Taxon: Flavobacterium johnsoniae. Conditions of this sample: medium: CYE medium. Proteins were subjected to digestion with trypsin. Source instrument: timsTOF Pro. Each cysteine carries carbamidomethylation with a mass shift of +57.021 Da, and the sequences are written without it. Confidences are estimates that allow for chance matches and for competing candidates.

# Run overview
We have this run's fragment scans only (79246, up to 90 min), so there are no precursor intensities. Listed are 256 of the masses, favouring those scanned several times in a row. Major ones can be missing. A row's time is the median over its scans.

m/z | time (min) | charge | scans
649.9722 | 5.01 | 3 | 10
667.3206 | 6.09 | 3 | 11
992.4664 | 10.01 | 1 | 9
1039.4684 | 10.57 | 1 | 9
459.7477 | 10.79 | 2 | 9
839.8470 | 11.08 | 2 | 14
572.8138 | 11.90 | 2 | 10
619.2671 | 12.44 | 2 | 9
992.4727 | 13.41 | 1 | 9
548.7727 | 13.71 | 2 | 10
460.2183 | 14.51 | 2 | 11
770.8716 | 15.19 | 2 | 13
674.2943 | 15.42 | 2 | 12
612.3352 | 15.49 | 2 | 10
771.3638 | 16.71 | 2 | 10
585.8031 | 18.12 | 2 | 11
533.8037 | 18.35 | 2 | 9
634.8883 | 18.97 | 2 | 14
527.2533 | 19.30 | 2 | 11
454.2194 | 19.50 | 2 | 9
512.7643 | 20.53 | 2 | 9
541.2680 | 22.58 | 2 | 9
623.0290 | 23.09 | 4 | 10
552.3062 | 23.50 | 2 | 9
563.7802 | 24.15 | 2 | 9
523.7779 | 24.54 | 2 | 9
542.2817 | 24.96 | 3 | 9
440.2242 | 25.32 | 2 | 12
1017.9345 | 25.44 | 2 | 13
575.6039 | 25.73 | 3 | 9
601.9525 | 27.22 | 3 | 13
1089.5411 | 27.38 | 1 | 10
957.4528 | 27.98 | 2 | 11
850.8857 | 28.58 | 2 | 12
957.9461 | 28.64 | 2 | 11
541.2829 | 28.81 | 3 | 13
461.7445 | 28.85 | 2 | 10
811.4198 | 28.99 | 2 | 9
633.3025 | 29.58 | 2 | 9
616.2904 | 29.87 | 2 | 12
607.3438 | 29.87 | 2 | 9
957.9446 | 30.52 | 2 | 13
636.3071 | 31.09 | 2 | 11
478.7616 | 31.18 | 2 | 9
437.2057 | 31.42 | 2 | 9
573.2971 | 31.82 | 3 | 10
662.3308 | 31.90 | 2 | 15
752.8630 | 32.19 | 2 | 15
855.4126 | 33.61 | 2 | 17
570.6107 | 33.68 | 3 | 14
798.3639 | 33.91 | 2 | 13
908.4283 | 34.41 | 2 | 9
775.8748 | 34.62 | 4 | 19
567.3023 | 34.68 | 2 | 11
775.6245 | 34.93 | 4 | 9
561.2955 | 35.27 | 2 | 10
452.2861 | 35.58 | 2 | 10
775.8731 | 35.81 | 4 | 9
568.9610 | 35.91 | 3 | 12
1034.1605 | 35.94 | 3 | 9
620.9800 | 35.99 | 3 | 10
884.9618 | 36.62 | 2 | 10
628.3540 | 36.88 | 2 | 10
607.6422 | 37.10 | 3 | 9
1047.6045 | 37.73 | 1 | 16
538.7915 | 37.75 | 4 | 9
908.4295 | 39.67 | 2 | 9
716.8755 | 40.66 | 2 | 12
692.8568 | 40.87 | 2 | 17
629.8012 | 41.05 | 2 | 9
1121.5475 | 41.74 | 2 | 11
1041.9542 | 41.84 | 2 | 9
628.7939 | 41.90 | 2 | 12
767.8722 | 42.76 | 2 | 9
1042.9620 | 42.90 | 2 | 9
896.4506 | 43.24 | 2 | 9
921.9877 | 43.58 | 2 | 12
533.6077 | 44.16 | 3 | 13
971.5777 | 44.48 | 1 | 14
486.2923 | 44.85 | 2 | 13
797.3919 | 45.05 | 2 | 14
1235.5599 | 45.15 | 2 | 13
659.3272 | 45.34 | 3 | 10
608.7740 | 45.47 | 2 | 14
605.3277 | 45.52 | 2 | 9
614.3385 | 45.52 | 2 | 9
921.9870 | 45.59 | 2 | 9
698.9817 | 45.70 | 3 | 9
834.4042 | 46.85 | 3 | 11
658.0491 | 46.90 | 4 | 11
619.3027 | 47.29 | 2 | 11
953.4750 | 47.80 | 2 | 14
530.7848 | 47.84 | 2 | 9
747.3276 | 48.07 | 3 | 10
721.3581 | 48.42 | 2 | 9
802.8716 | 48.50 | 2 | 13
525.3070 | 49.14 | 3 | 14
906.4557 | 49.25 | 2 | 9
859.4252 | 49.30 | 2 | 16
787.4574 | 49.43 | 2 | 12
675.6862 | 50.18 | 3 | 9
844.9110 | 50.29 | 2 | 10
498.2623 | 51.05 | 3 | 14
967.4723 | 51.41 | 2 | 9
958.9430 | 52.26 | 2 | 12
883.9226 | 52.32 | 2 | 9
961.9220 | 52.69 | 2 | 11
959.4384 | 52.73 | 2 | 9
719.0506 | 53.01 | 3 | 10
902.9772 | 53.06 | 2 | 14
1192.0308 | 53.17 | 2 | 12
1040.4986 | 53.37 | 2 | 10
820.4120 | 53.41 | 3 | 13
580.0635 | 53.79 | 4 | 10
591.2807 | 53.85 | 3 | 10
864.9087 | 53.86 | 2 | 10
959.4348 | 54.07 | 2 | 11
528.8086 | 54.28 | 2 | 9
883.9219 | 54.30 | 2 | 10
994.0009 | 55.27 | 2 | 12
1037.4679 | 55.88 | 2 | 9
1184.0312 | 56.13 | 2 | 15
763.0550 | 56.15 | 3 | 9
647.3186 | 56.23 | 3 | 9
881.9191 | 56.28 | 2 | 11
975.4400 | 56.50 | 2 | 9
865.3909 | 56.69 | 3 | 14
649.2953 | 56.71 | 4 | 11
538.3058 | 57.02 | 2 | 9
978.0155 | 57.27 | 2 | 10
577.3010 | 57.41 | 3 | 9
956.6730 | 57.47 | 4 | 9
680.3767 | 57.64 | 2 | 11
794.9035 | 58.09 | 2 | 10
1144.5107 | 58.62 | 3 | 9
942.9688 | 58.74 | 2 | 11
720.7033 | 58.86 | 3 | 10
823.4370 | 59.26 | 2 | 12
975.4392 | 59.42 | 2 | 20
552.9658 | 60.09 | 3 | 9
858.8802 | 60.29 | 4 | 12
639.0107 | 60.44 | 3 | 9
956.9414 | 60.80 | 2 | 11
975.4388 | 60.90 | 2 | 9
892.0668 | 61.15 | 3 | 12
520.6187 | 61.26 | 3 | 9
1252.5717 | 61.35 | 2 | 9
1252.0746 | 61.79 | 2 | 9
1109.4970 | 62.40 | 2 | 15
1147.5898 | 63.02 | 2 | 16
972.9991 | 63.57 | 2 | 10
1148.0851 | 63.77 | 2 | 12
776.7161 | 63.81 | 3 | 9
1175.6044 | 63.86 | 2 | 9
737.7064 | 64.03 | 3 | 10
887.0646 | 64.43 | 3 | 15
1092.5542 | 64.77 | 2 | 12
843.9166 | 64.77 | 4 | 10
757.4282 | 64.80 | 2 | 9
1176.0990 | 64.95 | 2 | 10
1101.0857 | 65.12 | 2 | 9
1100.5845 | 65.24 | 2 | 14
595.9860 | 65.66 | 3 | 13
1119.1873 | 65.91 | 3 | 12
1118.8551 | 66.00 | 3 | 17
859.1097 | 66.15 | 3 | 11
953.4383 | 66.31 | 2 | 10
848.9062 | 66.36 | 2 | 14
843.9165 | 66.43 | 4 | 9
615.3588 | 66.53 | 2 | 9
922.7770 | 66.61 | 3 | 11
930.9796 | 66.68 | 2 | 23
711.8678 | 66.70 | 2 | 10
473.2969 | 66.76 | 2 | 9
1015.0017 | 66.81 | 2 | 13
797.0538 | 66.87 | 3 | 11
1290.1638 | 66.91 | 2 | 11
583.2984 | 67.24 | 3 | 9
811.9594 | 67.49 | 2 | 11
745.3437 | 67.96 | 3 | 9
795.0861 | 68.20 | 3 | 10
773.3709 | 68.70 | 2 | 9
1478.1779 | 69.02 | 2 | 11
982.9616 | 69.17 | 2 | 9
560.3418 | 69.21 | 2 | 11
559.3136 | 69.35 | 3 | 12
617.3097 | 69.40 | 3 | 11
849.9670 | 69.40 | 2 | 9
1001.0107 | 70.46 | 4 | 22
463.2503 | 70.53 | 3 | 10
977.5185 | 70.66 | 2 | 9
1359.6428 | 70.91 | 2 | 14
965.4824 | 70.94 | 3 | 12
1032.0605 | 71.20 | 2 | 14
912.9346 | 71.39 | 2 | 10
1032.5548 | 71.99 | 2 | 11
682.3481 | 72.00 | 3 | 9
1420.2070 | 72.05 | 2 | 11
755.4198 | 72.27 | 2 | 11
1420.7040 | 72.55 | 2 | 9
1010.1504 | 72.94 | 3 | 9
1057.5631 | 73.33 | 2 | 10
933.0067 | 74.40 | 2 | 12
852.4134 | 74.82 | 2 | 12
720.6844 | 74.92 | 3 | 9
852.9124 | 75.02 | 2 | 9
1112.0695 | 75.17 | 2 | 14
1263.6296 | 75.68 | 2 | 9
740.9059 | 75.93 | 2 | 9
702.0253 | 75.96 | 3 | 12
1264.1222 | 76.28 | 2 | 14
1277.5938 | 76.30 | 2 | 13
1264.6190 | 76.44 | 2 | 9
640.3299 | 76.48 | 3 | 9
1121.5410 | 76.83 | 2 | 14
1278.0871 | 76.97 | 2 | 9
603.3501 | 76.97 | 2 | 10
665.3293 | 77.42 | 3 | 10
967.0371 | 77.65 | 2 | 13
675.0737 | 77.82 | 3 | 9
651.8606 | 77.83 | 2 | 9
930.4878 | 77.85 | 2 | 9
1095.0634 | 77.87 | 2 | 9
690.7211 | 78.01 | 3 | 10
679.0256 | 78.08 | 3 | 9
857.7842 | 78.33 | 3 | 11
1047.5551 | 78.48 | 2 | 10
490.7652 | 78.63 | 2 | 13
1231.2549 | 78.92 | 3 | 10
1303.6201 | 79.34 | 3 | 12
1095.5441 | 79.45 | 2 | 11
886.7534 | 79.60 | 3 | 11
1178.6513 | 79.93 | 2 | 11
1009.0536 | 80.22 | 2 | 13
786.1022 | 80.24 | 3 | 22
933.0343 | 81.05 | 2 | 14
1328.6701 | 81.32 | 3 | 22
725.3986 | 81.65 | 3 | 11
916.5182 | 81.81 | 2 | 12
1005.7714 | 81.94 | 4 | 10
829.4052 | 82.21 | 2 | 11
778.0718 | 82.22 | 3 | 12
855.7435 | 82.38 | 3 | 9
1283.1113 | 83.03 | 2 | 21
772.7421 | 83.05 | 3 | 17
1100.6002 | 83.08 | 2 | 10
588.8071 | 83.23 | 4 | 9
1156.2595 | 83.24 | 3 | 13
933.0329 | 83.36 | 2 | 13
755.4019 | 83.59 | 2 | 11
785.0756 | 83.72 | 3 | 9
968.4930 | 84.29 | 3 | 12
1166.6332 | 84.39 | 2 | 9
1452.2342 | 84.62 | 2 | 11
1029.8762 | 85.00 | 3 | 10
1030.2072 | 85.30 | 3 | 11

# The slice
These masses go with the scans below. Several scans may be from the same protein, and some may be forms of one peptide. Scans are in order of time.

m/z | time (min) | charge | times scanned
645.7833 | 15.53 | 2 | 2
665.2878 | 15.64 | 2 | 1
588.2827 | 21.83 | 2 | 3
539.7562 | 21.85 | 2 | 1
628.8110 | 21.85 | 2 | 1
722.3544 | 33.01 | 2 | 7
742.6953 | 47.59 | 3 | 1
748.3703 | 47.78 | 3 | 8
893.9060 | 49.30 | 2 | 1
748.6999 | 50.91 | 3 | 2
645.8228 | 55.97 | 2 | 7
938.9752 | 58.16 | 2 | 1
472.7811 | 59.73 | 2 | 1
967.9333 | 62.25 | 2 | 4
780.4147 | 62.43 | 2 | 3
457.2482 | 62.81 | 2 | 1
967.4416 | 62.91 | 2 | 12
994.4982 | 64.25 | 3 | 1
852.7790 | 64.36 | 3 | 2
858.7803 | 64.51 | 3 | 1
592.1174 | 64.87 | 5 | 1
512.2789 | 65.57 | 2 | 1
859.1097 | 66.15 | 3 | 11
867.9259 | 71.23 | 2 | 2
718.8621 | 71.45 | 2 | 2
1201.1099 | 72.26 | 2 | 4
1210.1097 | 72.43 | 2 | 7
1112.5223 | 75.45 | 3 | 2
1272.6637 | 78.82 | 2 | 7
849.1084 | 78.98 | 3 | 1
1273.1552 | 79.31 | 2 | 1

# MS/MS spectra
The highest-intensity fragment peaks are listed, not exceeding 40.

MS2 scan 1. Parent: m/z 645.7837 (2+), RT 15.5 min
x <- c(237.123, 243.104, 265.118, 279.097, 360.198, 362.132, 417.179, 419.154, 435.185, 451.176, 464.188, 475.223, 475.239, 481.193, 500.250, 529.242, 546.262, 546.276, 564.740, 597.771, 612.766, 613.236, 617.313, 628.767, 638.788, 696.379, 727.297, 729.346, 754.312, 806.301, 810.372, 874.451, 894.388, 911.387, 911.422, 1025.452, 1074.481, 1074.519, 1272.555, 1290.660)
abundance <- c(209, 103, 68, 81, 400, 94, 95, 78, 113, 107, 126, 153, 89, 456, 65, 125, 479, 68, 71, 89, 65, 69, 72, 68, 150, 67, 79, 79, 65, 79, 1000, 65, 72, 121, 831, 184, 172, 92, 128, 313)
Sequence: TDYTYTADGQR (prob. 0.99)
Protein: SusC-like TonB-dependent receptor (Fjoh_0403, A5FMY7)
Fragment assignments: y5-NH3²⁺ 265.118; int(DY) 279.097; y3 360.198; b3-H2O 362.132; y4 475.223; b4 481.193; y5 546.262; b6-H2O 727.297; y7 810.372; y8-NH3 894.388; y8 911.422; y9 1074.481

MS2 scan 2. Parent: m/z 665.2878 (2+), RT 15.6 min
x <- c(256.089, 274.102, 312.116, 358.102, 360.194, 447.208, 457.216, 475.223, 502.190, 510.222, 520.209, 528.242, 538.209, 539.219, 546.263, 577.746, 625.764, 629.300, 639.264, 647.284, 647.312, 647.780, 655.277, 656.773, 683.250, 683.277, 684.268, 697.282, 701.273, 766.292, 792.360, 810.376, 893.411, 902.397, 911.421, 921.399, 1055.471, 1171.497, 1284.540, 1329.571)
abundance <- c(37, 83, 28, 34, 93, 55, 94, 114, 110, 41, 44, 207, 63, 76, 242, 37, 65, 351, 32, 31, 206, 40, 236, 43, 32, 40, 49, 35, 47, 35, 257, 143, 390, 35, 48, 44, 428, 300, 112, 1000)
Sequence: unknown

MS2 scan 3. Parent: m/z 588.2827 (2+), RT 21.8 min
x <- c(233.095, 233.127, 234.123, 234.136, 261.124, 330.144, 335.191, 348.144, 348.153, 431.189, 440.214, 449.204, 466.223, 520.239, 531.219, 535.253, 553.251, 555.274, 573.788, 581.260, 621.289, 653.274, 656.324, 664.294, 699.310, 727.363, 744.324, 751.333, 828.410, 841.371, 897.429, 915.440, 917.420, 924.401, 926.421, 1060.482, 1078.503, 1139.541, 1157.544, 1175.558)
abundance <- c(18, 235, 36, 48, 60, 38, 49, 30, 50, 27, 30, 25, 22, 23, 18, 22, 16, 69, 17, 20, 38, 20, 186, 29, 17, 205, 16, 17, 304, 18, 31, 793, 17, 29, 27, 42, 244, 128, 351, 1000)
Sequence: PYSTATGYTSK (prob. 0.99)
Protein: SusC-like TonB-dependent receptor (Fjoh_0403, A5FMY7)
Fragment assignments: a2 233.127; b2 261.124; b3-H2O 330.144; y3 335.191; b3 348.153; b4-H2O 431.189; b4 449.204; b5 520.239; y5 555.274; b6 621.289; y6 656.324; y7 727.363; y8 828.410; b8 841.371; y9-H2O 897.429; y9 915.440; b9-H2O 924.401; y10-H2O 1060.482; y10 1078.503; precursor 1175.558

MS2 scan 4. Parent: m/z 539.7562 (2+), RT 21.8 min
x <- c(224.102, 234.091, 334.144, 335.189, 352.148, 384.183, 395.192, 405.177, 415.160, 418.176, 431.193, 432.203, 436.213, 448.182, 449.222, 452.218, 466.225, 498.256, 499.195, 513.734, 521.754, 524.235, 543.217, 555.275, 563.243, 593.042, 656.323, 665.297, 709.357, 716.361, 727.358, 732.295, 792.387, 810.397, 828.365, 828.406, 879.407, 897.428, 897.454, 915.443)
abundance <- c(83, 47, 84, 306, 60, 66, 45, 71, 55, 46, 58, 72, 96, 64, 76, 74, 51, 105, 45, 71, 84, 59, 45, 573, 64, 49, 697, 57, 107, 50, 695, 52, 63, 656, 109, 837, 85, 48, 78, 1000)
Relative to scan 3, this peptide measures about 97.05 Da lighter. Recurring here: scan 3's y3, y5, y6, y7, y8 and y9. Moved by the same mass: that scan's b4 to 352.148 (b3 here), b6 to 524.235 (b5 here).
Sequence: YSTATGYTSK (prob. 0.99)
Protein: SusC-like TonB-dependent receptor (Fjoh_0403, A5FMY7)
Fragment assignments: b3-H2O 334.144; y3 335.189; b3 352.148; b4-H2O 405.177; y9-H2O²⁺ 449.222; y4 498.256; b5 524.235; y5 555.275; b6-H2O 563.243; y6 656.323; y7-H2O 709.357; y7 727.358; y8-H2O 810.397; y8 828.406; y9-H2O 897.428; y9 915.443

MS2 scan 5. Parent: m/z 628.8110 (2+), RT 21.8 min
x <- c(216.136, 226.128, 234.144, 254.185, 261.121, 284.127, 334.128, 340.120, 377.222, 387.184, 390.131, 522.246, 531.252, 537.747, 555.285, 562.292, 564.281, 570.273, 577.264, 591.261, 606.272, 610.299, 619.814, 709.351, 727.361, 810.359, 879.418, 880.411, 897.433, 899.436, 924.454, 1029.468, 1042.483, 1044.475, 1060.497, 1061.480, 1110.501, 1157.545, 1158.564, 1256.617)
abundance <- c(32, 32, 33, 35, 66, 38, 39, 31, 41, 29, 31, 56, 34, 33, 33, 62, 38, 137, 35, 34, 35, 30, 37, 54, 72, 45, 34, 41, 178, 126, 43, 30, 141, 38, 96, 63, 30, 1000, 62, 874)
Sequence: VPYST(-18.01)ATGYTSK (prob. 0.45); or VPYS(-18.01)TATGYTSK (prob. 0.30); or VPYSTAT(-18.01)GYTSK (prob. 0.10)
The peaks do not settle the modification site.
Protein: SusC-like TonB-dependent receptor (Fjoh_0403, A5FMY7)
Fragment assignments for the leading candidate: y2-H2O 216.136; y2 234.144; int(PY) 261.121; y10-NH3²⁺ 522.246; y5 555.285; y11-H2O²⁺ 570.273; precursor-H2O²⁺ 619.814; y7-H2O 709.351; y7 727.361; y9-H2O 879.418; y9-NH3 880.411; y9 897.433; y10-H2O 1042.483; y10 1060.497; b11 1110.501; y11 1157.545; precursor 1256.617

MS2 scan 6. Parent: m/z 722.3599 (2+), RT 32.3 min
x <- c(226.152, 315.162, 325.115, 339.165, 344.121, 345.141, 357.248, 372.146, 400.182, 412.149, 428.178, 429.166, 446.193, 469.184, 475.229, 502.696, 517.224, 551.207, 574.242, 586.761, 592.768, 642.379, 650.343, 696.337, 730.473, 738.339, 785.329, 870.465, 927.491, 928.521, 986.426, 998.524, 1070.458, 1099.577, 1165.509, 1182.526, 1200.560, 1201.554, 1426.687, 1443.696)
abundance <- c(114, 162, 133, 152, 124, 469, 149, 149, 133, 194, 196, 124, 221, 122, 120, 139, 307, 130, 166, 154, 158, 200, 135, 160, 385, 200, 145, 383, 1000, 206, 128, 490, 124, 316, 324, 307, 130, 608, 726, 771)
Sequence: TNETAGNNDLGIPK (prob. 0.99)
Protein: SusC-like TonB-dependent receptor (Fjoh_0403, A5FMY7)
Fragment assignments: int(NND) 344.121; b3 345.141; y3 357.248; int(NDLG) 400.182; b4-H2O 428.178; b4-NH3 429.166; b4 446.193; b5 517.224; b6 574.242; y6 642.379; y8 870.465; y9 927.491; y10 998.524; b11-NH3 1070.458; y11 1099.577; b12-H2O 1182.526; b12 1200.560; precursor 1443.696

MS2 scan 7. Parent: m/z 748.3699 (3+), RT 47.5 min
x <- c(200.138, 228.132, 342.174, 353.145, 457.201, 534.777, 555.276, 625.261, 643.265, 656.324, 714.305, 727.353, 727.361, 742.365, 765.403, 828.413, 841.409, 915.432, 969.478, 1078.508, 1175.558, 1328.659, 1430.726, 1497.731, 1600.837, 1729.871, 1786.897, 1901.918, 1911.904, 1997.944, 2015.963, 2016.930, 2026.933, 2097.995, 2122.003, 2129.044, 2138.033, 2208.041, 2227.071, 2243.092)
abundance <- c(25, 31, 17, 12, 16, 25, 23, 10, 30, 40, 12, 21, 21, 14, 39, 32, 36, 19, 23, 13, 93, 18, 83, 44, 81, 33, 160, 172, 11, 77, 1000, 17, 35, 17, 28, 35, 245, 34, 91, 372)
Against scan 3, the neutral mass is about 1067.54 Da heavier. The peaks in common include that scan's y5, y6, y7, y8, y9 and y10. Shifted by that mass: that scan's b2 to 1328.659 (b12 here).
Sequence: NINDGEAVRVPYSTATGYTSK (prob. 0.99)
Protein: SusC-like TonB-dependent receptor (Fjoh_0403, A5FMY7)
Fragment assignments: a2 200.138; b2 228.132; b3 342.174; b4 457.201; b10²⁺ 534.777; y5 555.276; b6-H2O 625.261; b6 643.265; y6 656.324; b7 714.305; y7 727.361; precursor-H2O³⁺ 742.365; y14²⁺ 765.403; y8 828.413; y9 915.432; b9 969.478; y10 1078.508; y11 1175.558; b12 1328.659; y13 1430.726; y15 1600.837; y16 1729.871; y17 1786.897; y18 1901.918; y19-H2O 1997.944; y19 2015.963; y20 2129.044; precursor 2243.092

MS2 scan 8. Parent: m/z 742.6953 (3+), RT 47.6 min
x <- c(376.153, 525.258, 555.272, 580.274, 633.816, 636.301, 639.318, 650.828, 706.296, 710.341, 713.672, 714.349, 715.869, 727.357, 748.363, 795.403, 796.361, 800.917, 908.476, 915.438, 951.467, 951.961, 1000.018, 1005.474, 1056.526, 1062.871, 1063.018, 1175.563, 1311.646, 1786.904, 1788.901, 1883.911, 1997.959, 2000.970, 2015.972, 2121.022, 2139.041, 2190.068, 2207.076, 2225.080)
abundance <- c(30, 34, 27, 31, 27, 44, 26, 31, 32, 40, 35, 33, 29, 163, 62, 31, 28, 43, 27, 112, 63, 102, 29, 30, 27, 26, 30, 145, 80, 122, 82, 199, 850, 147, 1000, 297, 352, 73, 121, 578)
Sequence: NIN(-17.03)DGEAVRVPYSTATGYTSK (prob. 0.25); or N(-17.03)INDGEAVRVPYSTATGYTSK (prob. 0.15); or another sequence or form (prob. 0.60)
The peaks do not settle the modification site.
Protein: SusC-like TonB-dependent receptor (Fjoh_0403, A5FMY7), if the peptide is right
Fragment assignments for the leading candidate: y5 555.272; y7-NH3 710.341; y13²⁺ 715.869; y7 727.357; b8 796.361; y15²⁺ 800.917; y9 915.438; y18²⁺ 951.467; y18²⁺ M+1 951.961; y20²⁺ 1056.526; y11 1175.563; b12 1311.646; y17 1786.904; y18-H2O 1883.911

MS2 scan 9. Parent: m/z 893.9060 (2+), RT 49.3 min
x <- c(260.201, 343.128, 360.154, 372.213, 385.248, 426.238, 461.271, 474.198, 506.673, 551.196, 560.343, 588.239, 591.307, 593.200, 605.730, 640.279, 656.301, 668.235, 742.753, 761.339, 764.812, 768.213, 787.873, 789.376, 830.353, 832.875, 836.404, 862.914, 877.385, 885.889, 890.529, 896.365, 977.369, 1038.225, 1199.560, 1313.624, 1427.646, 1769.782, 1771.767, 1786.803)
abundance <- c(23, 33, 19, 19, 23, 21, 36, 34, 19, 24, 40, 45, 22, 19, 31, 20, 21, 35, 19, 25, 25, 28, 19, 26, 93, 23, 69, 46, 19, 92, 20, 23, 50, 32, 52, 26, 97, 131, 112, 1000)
Sequence: DPFNNNQM(+15.99)YSVNSIK (prob. 0.99)
Protein: SusC-like TonB-dependent receptor (Fjoh_0403, A5FMY7)
Fragment assignments: y2 260.201; b3 360.154; y4 461.271; b4 474.198; y5 560.343; b5 588.239; y13²⁺ 787.873; b7 830.353; y14²⁺ 836.404; b8 977.369; y10 1199.560; y11 1313.624; y12 1427.646; precursor 1786.803

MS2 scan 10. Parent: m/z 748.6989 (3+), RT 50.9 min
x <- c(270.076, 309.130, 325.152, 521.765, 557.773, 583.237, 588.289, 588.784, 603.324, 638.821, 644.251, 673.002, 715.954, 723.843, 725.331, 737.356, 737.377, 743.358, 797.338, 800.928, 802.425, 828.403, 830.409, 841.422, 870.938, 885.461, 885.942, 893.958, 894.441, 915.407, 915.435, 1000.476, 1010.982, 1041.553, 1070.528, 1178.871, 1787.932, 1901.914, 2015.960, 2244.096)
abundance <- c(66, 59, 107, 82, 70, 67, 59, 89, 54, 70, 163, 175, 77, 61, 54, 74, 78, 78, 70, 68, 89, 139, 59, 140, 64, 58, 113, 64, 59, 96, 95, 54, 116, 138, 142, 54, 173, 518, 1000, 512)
Sequence: NIN(+0.98)DGEAVRVPYSTATGYTSK (prob. 0.40); or N(+0.98)INDGEAVRVPYSTATGYTSK (prob. 0.35); or another sequence or form (prob. 0.25)
The peaks do not settle the modification site.
Protein: SusC-like TonB-dependent receptor (Fjoh_0403, A5FMY7), if the peptide is right
Fragment assignments for the leading candidate: b3-H2O 325.152; y11²⁺ 588.289; b6 644.251; b8-NH3 797.338; y15²⁺ 800.928; y8 828.403; y17²⁺ 893.958; y9 915.435; y19-NH3²⁺ 1000.476; y18 1901.914

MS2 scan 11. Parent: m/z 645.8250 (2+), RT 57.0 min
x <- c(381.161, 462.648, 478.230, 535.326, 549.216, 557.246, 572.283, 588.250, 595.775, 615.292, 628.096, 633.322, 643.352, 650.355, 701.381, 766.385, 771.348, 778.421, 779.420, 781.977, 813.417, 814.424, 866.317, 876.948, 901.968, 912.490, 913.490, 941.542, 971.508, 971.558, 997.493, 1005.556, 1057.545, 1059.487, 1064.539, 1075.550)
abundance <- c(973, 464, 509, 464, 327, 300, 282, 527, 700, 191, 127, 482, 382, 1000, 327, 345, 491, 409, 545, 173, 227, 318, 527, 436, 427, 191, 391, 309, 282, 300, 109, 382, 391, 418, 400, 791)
Sequence: SQYVYDAGFIK (prob. 0.99)
Protein: SusC-like TonB-dependent receptor (Fjoh_0403, A5FMY7)
Fragment assignments: b4 478.230; y5 535.326; y6-NH3 633.322; y6 650.355; y7 813.417; y8 912.490; y9-H2O 1057.545; y9 1075.550

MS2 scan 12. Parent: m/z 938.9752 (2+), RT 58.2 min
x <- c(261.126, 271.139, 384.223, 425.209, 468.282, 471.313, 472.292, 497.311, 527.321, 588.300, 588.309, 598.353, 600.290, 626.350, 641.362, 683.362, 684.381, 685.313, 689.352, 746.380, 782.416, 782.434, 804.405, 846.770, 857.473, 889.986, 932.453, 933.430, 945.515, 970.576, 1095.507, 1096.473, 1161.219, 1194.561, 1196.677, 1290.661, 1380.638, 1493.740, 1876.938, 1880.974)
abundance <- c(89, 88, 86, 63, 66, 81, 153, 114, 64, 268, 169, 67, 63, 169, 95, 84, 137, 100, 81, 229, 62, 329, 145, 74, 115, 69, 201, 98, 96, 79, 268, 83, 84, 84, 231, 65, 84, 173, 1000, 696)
Sequence: GGGVILEGVYADGTPNTTR (prob. 0.99)
Protein: SusC-like TonB-dependent receptor (Fjoh_0403, A5FMY7)
Fragment assignments: b4 271.139; b5 384.223; b6 497.311; y5 588.309; a7 598.353; b7 626.350; b8 683.362; y6 689.352; y7 746.380; b9 782.434; y9 932.453; b10 945.515; y10 1095.507; y11 1194.561; y13 1380.638; y14 1493.740; precursor 1876.938

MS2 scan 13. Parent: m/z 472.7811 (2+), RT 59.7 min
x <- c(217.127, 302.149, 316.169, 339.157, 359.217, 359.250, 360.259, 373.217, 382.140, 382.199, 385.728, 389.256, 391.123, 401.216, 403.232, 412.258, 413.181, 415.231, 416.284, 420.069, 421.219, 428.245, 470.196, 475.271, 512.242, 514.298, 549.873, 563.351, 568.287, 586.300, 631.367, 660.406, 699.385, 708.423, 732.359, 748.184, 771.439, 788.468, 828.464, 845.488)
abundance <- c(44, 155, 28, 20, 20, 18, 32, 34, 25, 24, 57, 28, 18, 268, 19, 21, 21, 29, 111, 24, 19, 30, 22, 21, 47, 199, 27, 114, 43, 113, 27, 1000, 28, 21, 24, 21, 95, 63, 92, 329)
Sequence: VGQPFGVLK (prob. 0.99)
Protein: SusC-like TonB-dependent receptor (Fjoh_0403, A5FMY7)
Fragment assignments: int(PFG) 302.149; int(PFGV) 401.216; y4 416.284; b5-NH3 512.242; int(PFGVL) 514.298; y5 563.351; b6-H2O 568.287; b6 586.300; y6 660.406; y7-NH3 771.439; y7 788.468; y8-NH3 828.464; y8 845.488

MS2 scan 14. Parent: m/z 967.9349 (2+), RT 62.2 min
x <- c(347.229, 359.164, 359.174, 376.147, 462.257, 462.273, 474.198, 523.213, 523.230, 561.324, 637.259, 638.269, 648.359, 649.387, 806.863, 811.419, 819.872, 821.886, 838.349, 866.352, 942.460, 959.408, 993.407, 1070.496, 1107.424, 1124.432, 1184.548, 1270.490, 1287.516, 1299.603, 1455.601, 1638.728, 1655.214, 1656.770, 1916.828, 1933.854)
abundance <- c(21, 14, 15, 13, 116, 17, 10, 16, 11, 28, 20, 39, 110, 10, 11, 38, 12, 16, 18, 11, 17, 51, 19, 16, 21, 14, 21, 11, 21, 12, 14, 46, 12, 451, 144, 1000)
Sequence: YDPFNNNQMYSVN(+0.98)SIK (prob. 0.99)
Protein: SusC-like TonB-dependent receptor (Fjoh_0403, A5FMY7)
Fragment assignments: y3 347.229; int(PFN) 359.174; b3 376.147; y4 462.257; int(DPFN) 474.198; b4 523.213; y5 561.324; b5 637.259; y6 648.359; y7 811.419; y14-H2O²⁺ 819.872; y8 942.460; precursor-NH3²⁺ 959.408; b8 993.407; b9-NH3 1107.424; b9 1124.432; y10 1184.548; b10-NH3 1270.490; b10 1287.516; b12-H2O 1455.601; y14-H2O 1638.728; y14 1656.770

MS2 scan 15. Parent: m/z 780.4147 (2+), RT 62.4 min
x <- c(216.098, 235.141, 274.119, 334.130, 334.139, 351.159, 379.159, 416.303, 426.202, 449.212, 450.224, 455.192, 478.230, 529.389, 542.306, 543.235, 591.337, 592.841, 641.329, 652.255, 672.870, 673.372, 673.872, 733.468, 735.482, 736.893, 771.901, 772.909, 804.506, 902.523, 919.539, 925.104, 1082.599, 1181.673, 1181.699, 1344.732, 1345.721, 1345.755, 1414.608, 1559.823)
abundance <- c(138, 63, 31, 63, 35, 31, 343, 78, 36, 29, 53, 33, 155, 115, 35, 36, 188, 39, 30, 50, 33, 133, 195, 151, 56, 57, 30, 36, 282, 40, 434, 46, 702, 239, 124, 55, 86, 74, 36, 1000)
Relative to scan 11, this peptide measures about 269.18 Da heavier. Recurring here: that scan's b4. Moved by the same mass: that scan's y5 to 804.506 (y7 here), y6 to 919.539 (y8 here), y7 to 1082.599 (y9 here), y8 to 1181.673 (y10 here), y9 to 1344.732 (y11 here).
Sequence: SQYVYDAGFIKLR (prob. 0.99)
Protein: SusC-like TonB-dependent receptor (Fjoh_0403, A5FMY7)
Fragment assignments: b2 216.098; b3 379.159; y3 416.303; int(YVY) 426.202; b4 478.230; y4 529.389; y10²⁺ 591.337; y11²⁺ 672.870; y6 733.468; y12²⁺ 736.893; precursor-NH3²⁺ 771.901; y7 804.506; y8-NH3 902.523; y8 919.539; y9 1082.599; y10 1181.673; y11 1344.732; precursor 1559.823

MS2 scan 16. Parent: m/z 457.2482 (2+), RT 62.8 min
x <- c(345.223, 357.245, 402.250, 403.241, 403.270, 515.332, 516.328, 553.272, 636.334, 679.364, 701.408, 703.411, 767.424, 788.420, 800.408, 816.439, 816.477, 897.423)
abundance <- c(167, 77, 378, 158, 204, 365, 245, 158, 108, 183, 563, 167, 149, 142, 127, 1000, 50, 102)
Sequence: PDWIGGIR (prob. 0.99)
Protein: SusC-like TonB-dependent receptor (Fjoh_0403, A5FMY7)
Fragment assignments: y3 345.223; y4 402.250; y5 515.332; y6 701.408; y7 816.439

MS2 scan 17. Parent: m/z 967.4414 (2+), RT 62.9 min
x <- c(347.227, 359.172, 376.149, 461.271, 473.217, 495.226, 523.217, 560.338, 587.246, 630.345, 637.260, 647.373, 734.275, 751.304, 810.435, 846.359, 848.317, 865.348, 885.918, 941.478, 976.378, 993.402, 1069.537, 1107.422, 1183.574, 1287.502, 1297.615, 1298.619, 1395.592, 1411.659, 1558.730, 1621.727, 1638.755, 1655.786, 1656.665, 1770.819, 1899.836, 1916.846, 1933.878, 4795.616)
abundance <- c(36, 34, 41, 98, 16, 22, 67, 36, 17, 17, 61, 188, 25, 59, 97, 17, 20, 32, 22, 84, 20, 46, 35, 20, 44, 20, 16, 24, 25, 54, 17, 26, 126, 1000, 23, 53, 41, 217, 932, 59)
Against scan 14, this peptide measures about 0.99 Da lighter. Shared peaks include scan 14's b3, b4, b5, b8, b10 and y3. Moved by the same mass: that scan's y4 to 461.271, y5 to 560.338, y6 to 647.373, y7 to 810.435, y8 to 941.478.
Sequence: YDPFNNNQMYSVNSIK (prob. 0.99)
Protein: SusC-like TonB-dependent receptor (Fjoh_0403, A5FMY7)
Fragment assignments: y3 347.227; int(PFN) 359.172; b3 376.149; y4 461.271; int(PFNN) 473.217; a4 495.226; b4 523.217; y5 560.338; y6-NH3 630.345; b5 637.260; y6 647.373; b6-NH3 734.275; b6 751.304; y7 810.435; b7-NH3 848.317; b7 865.348; y15²⁺ 885.918; y8 941.478; b8-NH3 976.378; b8 993.402; y9 1069.537; b9-NH3 1107.422; y10 1183.574; b10 1287.502; y11 1297.615; y11 M+1 1298.619; y12 1411.659; y13 1558.730; y14-NH3 1638.755; y14 1655.786; b14-H2O 1656.665; y15 1770.819; precursor 1933.878

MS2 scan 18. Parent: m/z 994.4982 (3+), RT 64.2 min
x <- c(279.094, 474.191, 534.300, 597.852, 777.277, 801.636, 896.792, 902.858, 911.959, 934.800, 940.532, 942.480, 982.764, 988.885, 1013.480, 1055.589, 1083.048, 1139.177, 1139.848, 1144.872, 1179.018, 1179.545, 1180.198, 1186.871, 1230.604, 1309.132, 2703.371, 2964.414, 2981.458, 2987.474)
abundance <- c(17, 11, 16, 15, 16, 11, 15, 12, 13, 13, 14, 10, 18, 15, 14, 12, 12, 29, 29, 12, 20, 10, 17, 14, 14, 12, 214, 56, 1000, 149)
Sequence: YDPFNNNQMYSVNSIKNNPDLRPIK (prob. 0.60); or another sequence or form (prob. 0.40)
Protein: SusC-like TonB-dependent receptor (Fjoh_0403, A5FMY7), if the peptide is right
Fragment assignments: b2 279.094; y10²⁺ 597.852; y23 2703.371; precursor 2981.458

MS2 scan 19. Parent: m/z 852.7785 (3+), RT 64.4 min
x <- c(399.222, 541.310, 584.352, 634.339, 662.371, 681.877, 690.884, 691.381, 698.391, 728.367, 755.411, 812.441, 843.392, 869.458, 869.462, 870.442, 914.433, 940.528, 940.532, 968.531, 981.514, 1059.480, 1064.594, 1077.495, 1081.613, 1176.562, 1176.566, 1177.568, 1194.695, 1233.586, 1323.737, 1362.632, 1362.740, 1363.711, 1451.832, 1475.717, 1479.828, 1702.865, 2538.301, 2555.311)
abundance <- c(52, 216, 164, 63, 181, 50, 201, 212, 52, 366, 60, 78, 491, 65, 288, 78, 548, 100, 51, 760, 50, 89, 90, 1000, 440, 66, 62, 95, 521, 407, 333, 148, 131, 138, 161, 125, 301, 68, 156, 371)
Sequence: RNTLVNGGGVILEGVYADGTPNT(-18.01)TR (prob. 0.30); or RNTLVNGGGVILEGVYADGT(-18.01)PNTTR (prob. 0.30); or RNTLVNGGGVILEGVYADGTPNTT(-18.01)R (prob. 0.30); or another sequence or form (prob. 0.10)
The peaks do not settle the modification site.
Protein: SusC-like TonB-dependent receptor (Fjoh_0403, A5FMY7)
Fragment assignments for the leading candidate: int(LEGV) 399.222; b11²⁺ 541.310; b5 584.352; b13²⁺ 662.371; b14-H2O²⁺ 681.877; b14²⁺ 690.884; b14²⁺ M+1 691.381; b6 698.391; y7 728.367; b7 755.411; b8 812.441; y8 843.392; b9 869.458; y9 914.433; a10 940.532; b10 968.531; y10-H2O 1059.480; b11-NH3 1064.594; y10 1077.495; b11 1081.613; y11 1176.566; b12 1194.695; y12 1233.586; b13 1323.737; y13 1362.632; b14-H2O 1362.740; a15 1451.832; y14 1475.717; b15 1479.828

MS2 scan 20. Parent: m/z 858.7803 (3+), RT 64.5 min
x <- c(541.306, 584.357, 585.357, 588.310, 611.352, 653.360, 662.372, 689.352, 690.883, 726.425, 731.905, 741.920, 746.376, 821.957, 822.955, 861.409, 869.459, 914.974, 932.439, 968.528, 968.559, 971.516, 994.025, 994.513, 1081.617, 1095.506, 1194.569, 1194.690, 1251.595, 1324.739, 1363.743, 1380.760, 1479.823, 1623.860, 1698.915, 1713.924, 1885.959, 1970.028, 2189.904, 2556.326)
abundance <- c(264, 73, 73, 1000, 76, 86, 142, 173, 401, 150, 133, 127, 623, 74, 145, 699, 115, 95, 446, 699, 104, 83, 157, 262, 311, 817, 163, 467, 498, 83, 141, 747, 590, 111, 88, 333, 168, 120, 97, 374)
Compared with scan 12, the neutral mass is about 697.38 Da heavier. The peaks in common include scan 12's y5, y6, y7, y9, y10 and y11. Shifted by that mass: that scan's b4 to 968.528 (b10 here), b5 to 1081.617 (b11 here), b6 to 1194.690 (b12 here), b8 to 1380.760 (b14 here), b9 to 1479.823 (b15 here).
Sequence: RNTLVNGGGVILEGVYADGTPNTTR (prob. 0.99)
Protein: SusC-like TonB-dependent receptor (Fjoh_0403, A5FMY7)
Fragment assignments: b11²⁺ 541.306; b5 584.357; y5 588.310; b13-H2O²⁺ 653.360; b13²⁺ 662.372; y6 689.352; b14²⁺ 690.883; b15-NH3²⁺ 731.905; y7 746.376; b16²⁺ 821.957; y8 861.409; b9 869.459; b18²⁺ 914.974; y9 932.439; b10 968.528; b20²⁺ 994.025; b11 1081.617; y10 1095.506; y11 1194.569; b12 1194.690; y12 1251.595; b14-NH3 1363.743; b14 1380.760; b15 1479.823; b17 1713.924; b19 1885.959; b20-NH3 1970.028

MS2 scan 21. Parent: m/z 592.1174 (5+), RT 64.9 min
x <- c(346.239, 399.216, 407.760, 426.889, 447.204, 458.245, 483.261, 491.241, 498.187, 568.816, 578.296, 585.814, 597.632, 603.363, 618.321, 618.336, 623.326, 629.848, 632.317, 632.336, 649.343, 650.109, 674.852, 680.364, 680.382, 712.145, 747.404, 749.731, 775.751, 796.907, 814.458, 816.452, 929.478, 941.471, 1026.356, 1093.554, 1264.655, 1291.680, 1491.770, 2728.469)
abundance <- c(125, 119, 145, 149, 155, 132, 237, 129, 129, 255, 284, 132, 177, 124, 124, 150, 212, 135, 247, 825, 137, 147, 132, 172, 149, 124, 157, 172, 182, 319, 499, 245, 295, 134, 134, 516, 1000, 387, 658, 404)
Sequence: NNPDLRPIKTNTTEVGLEMQFLNRR (prob. 0.90)
Protein: SusC-like TonB-dependent receptor (Fjoh_0403, A5FMY7)
Fragment assignments: y10-H2O²⁺ 623.326; b11²⁺ 632.336; y19³⁺ 749.731; y13²⁺ 796.907; y6-NH3 816.452; y8 1093.554; y12 1491.770; y23 2728.469

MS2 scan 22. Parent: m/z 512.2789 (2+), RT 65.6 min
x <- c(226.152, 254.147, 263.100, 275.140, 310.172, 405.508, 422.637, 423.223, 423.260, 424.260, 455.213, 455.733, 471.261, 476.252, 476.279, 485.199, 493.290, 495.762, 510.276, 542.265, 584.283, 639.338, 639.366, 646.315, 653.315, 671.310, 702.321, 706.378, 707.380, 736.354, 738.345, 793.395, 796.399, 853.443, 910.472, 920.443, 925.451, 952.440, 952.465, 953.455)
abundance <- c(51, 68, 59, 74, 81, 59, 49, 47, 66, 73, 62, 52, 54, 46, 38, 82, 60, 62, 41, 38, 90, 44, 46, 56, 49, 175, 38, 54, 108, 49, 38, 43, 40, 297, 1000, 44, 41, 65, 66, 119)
Sequence: IGFDVS(-18.01)LYK (prob. 0.50); or IGFD(-18.01)VSLYK (prob. 0.35)
The peaks do not settle the modification site.
Protein: SusC-like TonB-dependent receptor (Fjoh_0403, A5FMY7)
Fragment assignments for the leading candidate: int(FD) 263.100; y2 310.172; y3 423.260; y8²⁺ 455.733; y6 706.378; y7 853.443; y8 910.472

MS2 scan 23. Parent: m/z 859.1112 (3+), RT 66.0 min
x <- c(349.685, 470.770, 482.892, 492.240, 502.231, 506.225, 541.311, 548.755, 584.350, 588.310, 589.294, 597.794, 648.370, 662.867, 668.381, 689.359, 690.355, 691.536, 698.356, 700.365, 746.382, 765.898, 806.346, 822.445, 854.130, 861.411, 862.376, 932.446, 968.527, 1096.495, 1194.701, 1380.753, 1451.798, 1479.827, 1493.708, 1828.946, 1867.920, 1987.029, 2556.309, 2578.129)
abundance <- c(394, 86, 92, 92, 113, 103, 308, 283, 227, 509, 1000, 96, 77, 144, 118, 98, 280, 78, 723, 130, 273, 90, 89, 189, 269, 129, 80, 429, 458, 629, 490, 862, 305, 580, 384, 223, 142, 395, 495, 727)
Sequence: RNTLVNGGGVILEGVYADGTPNTTR isolated at M+1 (prob. 0.35); or another sequence or form (prob. 0.65)
Protein: SusC-like TonB-dependent receptor (Fjoh_0403, A5FMY7), if the peptide is right
Fragment assignments: b11²⁺ 541.311; b5 584.350; y5 588.310; y11²⁺ 597.794; y6 689.359; y7 746.382; y8 861.411; y9 932.446; b10 968.527; b12 1194.701; b14 1380.753; b15 1479.827; y14 1493.708; b18 1828.946; b20 1987.029

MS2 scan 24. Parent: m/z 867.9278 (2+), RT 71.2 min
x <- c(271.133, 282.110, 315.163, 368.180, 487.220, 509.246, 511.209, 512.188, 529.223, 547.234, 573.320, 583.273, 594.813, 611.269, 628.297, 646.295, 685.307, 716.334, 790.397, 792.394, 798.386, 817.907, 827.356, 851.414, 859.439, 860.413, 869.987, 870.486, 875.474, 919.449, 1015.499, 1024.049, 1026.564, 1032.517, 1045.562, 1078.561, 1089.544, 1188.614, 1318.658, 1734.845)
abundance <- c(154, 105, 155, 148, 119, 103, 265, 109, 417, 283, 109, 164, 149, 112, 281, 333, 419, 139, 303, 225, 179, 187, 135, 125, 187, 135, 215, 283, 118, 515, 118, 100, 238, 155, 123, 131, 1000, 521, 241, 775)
Sequence: no peptide assigned

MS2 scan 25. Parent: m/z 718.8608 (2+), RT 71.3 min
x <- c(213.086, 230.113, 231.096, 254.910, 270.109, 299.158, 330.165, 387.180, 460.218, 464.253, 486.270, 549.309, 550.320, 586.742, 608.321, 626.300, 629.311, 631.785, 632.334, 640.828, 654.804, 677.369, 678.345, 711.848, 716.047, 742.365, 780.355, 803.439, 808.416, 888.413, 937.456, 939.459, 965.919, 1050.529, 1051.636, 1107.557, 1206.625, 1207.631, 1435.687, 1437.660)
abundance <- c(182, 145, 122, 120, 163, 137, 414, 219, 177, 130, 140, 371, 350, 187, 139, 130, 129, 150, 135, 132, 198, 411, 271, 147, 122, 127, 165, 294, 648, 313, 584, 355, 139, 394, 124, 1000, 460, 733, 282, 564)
Sequence: TEVGLEMQFLNR (prob. 0.99)
Protein: SusC-like TonB-dependent receptor (Fjoh_0403, A5FMY7)
Fragment assignments: b2-H2O 213.086; b2 231.096; b3 330.165; y7-H2O²⁺ 460.218; y4 549.309; b6 629.311; y5 677.369; y6 808.416; b8 888.413; y7 937.456; y8 1050.529; y9 1107.557; y10 1206.625

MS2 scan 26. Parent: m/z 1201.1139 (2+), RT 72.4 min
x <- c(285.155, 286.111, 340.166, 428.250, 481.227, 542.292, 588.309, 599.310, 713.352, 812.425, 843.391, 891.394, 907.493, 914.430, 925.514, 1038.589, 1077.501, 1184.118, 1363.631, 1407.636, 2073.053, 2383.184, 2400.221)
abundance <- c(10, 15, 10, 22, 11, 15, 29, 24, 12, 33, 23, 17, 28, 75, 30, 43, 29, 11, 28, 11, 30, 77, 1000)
Sequence: no reliable match

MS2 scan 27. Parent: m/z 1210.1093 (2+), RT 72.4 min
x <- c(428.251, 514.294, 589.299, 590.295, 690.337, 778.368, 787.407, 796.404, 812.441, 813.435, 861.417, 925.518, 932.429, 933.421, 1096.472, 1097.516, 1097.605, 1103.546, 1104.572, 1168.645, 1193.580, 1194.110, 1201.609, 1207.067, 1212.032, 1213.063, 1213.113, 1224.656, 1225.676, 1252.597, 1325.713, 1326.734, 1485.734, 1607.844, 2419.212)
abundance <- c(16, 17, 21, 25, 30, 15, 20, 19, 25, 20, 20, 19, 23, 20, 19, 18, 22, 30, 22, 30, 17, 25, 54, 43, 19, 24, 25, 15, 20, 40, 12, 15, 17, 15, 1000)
Sequence: NTLVNGGGVILEGVYADGTPN(+0.98)TTR (prob. 0.85); or another sequence or form (prob. 0.15)
Protein: SusC-like TonB-dependent receptor (Fjoh_0403, A5FMY7)
Fragment assignments: b4 428.251; y5 589.299; y6 690.337; b9 812.441; b10 925.518; y9 933.421; y10 1096.472; precursor-NH3²⁺ 1201.609; b13 1224.656; y12 1252.597; precursor 2419.212

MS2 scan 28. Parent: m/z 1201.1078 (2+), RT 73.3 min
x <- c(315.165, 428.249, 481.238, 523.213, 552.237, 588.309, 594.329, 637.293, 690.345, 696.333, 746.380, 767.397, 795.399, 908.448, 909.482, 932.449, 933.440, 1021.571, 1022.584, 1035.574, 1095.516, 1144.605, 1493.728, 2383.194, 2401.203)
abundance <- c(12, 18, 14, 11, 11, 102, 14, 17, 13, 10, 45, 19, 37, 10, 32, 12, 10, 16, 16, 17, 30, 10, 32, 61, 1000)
Sequence: NTLVN(-17.03)GGGVILEGVYADGTPNTTR (prob. 0.35); or another sequence or form (prob. 0.65)
Protein: SusC-like TonB-dependent receptor (Fjoh_0403, A5FMY7), if the peptide is right
Fragment assignments: b4 428.249; y5 588.309; b8 696.333; y7 746.380; b9 795.399; y9 932.449; b11 1021.571; y10 1095.516; y14 1493.728; precursor 2401.203

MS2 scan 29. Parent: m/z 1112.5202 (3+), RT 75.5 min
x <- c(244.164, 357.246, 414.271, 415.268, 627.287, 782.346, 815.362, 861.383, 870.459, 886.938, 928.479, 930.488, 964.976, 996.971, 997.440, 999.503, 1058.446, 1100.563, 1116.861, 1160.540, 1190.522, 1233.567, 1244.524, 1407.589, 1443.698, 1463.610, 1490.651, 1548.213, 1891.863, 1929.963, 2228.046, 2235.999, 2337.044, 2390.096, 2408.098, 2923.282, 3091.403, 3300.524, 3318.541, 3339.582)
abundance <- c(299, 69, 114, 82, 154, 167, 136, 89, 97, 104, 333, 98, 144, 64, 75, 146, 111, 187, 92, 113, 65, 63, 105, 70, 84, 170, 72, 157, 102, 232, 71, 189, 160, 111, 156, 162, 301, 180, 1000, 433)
Sequence: HGGDIFSTDQWYGVGTGLTNETAGNN(+0.98)DLGIPK (prob. 0.45); or HGGDIFSTDQWYGVGTGLTNETAGN(+0.98)NDLGIPK (prob. 0.40); or another sequence or form (prob. 0.15)
The peaks do not settle the modification site.
Protein: SusC-like TonB-dependent receptor (Fjoh_0403, A5FMY7), if the peptide is right
Fragment assignments for the leading candidate: y2 244.164; y3 357.246; y4 414.271; b6 627.287; b14²⁺ 782.346; b8 815.362; b16²⁺ 861.383; y18²⁺ 886.938; y9 928.479; y20²⁺ 964.976; b19²⁺ 996.971; y10 999.503; b10 1058.446; y11 1100.563; b11 1244.524; b12 1407.589; b18 1891.863; b21 2235.999; b22 2337.044; b23-H2O 2390.096; b23 2408.098

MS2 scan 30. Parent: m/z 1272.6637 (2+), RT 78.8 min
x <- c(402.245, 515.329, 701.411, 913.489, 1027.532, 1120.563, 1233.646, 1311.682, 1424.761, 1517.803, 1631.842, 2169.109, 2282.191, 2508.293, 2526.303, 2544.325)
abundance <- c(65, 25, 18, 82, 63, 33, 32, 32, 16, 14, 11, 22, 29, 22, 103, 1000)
Against scan 16, this peptide measures about 1630.83 Da heavier. Recurring here: that scan's y4, y5 and y6.
Sequence: YVINTSTNNIIGNINPDWIGGIR (prob. 0.90)
Protein: SusC-like TonB-dependent receptor (Fjoh_0403, A5FMY7)
Fragment assignments: y4 402.245; y5 515.329; y6 701.411; y8 913.489; y9 1027.532; b10 1120.563; b11 1233.646; y12 1311.682; y13 1424.761; b14 1517.803; b15 1631.842; y20 2169.109; y21 2282.191; precursor 2544.325

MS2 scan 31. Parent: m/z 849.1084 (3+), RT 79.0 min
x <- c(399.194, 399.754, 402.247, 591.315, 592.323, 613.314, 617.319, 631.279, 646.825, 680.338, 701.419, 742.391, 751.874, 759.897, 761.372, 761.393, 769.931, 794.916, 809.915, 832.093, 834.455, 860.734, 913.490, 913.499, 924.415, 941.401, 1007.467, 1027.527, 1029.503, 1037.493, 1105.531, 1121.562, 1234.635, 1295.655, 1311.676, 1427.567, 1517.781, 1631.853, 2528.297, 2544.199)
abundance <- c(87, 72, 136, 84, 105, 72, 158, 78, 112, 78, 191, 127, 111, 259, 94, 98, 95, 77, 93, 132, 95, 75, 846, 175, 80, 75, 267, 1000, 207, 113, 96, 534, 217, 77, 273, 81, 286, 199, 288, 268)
Sequence: YVINTSTN(+0.98)NIIGNINPDWIGGIR (prob. 0.40); or YVINTSTNN(+0.98)IIGNINPDWIGGIR (prob. 0.35); or another sequence or form (prob. 0.25)
The peaks do not settle the modification site.
Protein: SusC-like TonB-dependent receptor (Fjoh_0403, A5FMY7), if the peptide is right
Fragment assignments for the leading candidate: y4 402.247; b5 591.315; y6 701.419; b7-H2O 761.393; y8 913.490; y9 1027.527; b10 1121.562; b11 1234.635; y12 1311.676

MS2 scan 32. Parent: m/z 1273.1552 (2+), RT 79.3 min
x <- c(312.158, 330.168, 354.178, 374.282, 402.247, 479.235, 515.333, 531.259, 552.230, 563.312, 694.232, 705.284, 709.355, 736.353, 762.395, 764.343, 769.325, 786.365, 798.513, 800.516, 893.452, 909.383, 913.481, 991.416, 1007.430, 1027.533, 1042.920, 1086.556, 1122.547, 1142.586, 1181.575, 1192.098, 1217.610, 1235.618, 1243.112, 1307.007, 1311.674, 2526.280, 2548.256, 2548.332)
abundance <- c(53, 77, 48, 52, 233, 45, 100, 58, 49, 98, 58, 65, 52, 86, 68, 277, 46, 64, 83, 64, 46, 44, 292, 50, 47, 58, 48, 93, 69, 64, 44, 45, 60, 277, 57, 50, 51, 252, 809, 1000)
Sequence: YVINTSTNN(+0.98)IIGNINPDWIGGIR (prob. 0.35); or YVIN(+0.98)TSTNNIIGNINPDWIGGIR (prob. 0.25); or YVINTSTN(+0.98)NIIGNINPDWIGGIR (prob. 0.25); or another sequence or form (prob. 0.15)
The peaks do not settle the modification site.
Protein: SusC-like TonB-dependent receptor (Fjoh_0403, A5FMY7)
Fragment assignments for the leading candidate: y4 402.247; y5 515.333; b8 893.452; y8 913.481; y9 1027.533; b11-NH3 1217.610; y12 1311.674

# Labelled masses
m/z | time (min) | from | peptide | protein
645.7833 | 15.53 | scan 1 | TDYTYTADGQR | SusC-like TonB-dependent receptor (A5FMY7)
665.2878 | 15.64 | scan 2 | not assigned | -
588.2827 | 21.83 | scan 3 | PYSTATGYTSK | SusC-like TonB-dependent receptor (A5FMY7)
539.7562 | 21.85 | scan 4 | YSTATGYTSK | SusC-like TonB-dependent receptor (A5FMY7)
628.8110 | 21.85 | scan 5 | VPYST(-18.01)ATGYTSK (site uncertain) | SusC-like TonB-dependent receptor (A5FMY7)
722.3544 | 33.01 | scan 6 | TNETAGNNDLGIPK | SusC-like TonB-dependent receptor (A5FMY7)
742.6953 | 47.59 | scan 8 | NIN(-17.03)DGEAVRVPYSTATGYTSK (only a guess) | SusC-like TonB-dependent receptor (A5FMY7), if the peptide is right
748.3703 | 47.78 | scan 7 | NINDGEAVRVPYSTATGYTSK | SusC-like TonB-dependent receptor (A5FMY7)
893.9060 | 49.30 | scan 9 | DPFNNNQM(+15.99)YSVNSIK | SusC-like TonB-dependent receptor (A5FMY7)
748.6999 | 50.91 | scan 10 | NIN(+0.98)DGEAVRVPYSTATGYTSK (only a guess) | SusC-like TonB-dependent receptor (A5FMY7), if the peptide is right
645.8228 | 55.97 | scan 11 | SQYVYDAGFIK | SusC-like TonB-dependent receptor (A5FMY7)
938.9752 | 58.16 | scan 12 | GGGVILEGVYADGTPNTTR | SusC-like TonB-dependent receptor (A5FMY7)
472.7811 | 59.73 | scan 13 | VGQPFGVLK | SusC-like TonB-dependent receptor (A5FMY7)
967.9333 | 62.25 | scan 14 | YDPFNNNQMYSVN(+0.98)SIK | SusC-like TonB-dependent receptor (A5FMY7)
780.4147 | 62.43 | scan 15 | SQYVYDAGFIKLR | SusC-like TonB-dependent receptor (A5FMY7)
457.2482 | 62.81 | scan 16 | PDWIGGIR | SusC-like TonB-dependent receptor (A5FMY7)
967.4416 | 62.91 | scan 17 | YDPFNNNQMYSVNSIK | SusC-like TonB-dependent receptor (A5FMY7)
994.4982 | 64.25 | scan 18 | YDPFNNNQMYSVNSIKNNPDLRPIK (uncertain) | SusC-like TonB-dependent receptor (A5FMY7), if the peptide is right
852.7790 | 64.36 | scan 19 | RNTLVNGGGVILEGVYADGTPNT(-18.01)TR (site uncertain) | SusC-like TonB-dependent receptor (A5FMY7)
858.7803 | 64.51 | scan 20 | RNTLVNGGGVILEGVYADGTPNTTR | SusC-like TonB-dependent receptor (A5FMY7)
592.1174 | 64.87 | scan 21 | NNPDLRPIKTNTTEVGLEMQFLNRR | SusC-like TonB-dependent receptor (A5FMY7)
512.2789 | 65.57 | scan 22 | IGFDVS(-18.01)LYK (site uncertain) | SusC-like TonB-dependent receptor (A5FMY7)
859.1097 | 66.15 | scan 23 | RNTLVNGGGVILEGVYADGTPNTTR isolated at M+1 (only a guess) | SusC-like TonB-dependent receptor (A5FMY7), if the peptide is right
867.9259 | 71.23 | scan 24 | not assigned | -
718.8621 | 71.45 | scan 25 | TEVGLEMQFLNR | SusC-like TonB-dependent receptor (A5FMY7)
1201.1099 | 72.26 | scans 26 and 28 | NTLVN(-17.03)GGGVILEGVYADGTPNTTR (only a guess) | SusC-like TonB-dependent receptor (A5FMY7), if the peptide is right
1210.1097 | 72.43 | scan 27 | NTLVNGGGVILEGVYADGTPN(+0.98)TTR | SusC-like TonB-dependent receptor (A5FMY7)
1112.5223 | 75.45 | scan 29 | HGGDIFSTDQWYGVGTGLTNETAGNN(+0.98)DLGIPK (only a guess) | SusC-like TonB-dependent receptor (A5FMY7), if the peptide is right
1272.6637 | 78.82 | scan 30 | YVINTSTNNIIGNINPDWIGGIR | SusC-like TonB-dependent receptor (A5FMY7)
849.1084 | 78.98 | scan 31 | YVINTSTN(+0.98)NIIGNINPDWIGGIR (only a guess) | SusC-like TonB-dependent receptor (A5FMY7), if the peptide is right
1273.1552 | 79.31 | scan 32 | YVINTSTNN(+0.98)IIGNINPDWIGGIR (site uncertain) | SusC-like TonB-dependent receptor (A5FMY7)

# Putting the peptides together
- Scans 1, 3, 4, 5, 6, 7, 9, 11, 12, 13, 14, 15, 16, 17, 19, 20, 21, 22, 25, 27, 30 and 32: 19 peptides of SusC-like TonB-dependent receptor (Fjoh_0403, A5FMY7). These scans cover residues 717-787, 853-861, 863-873, 882-904, 940-978 and 997-1009 of its 1083 residues. Scans 8, 10, 18, 23, 28, 29 and 31 may belong here too.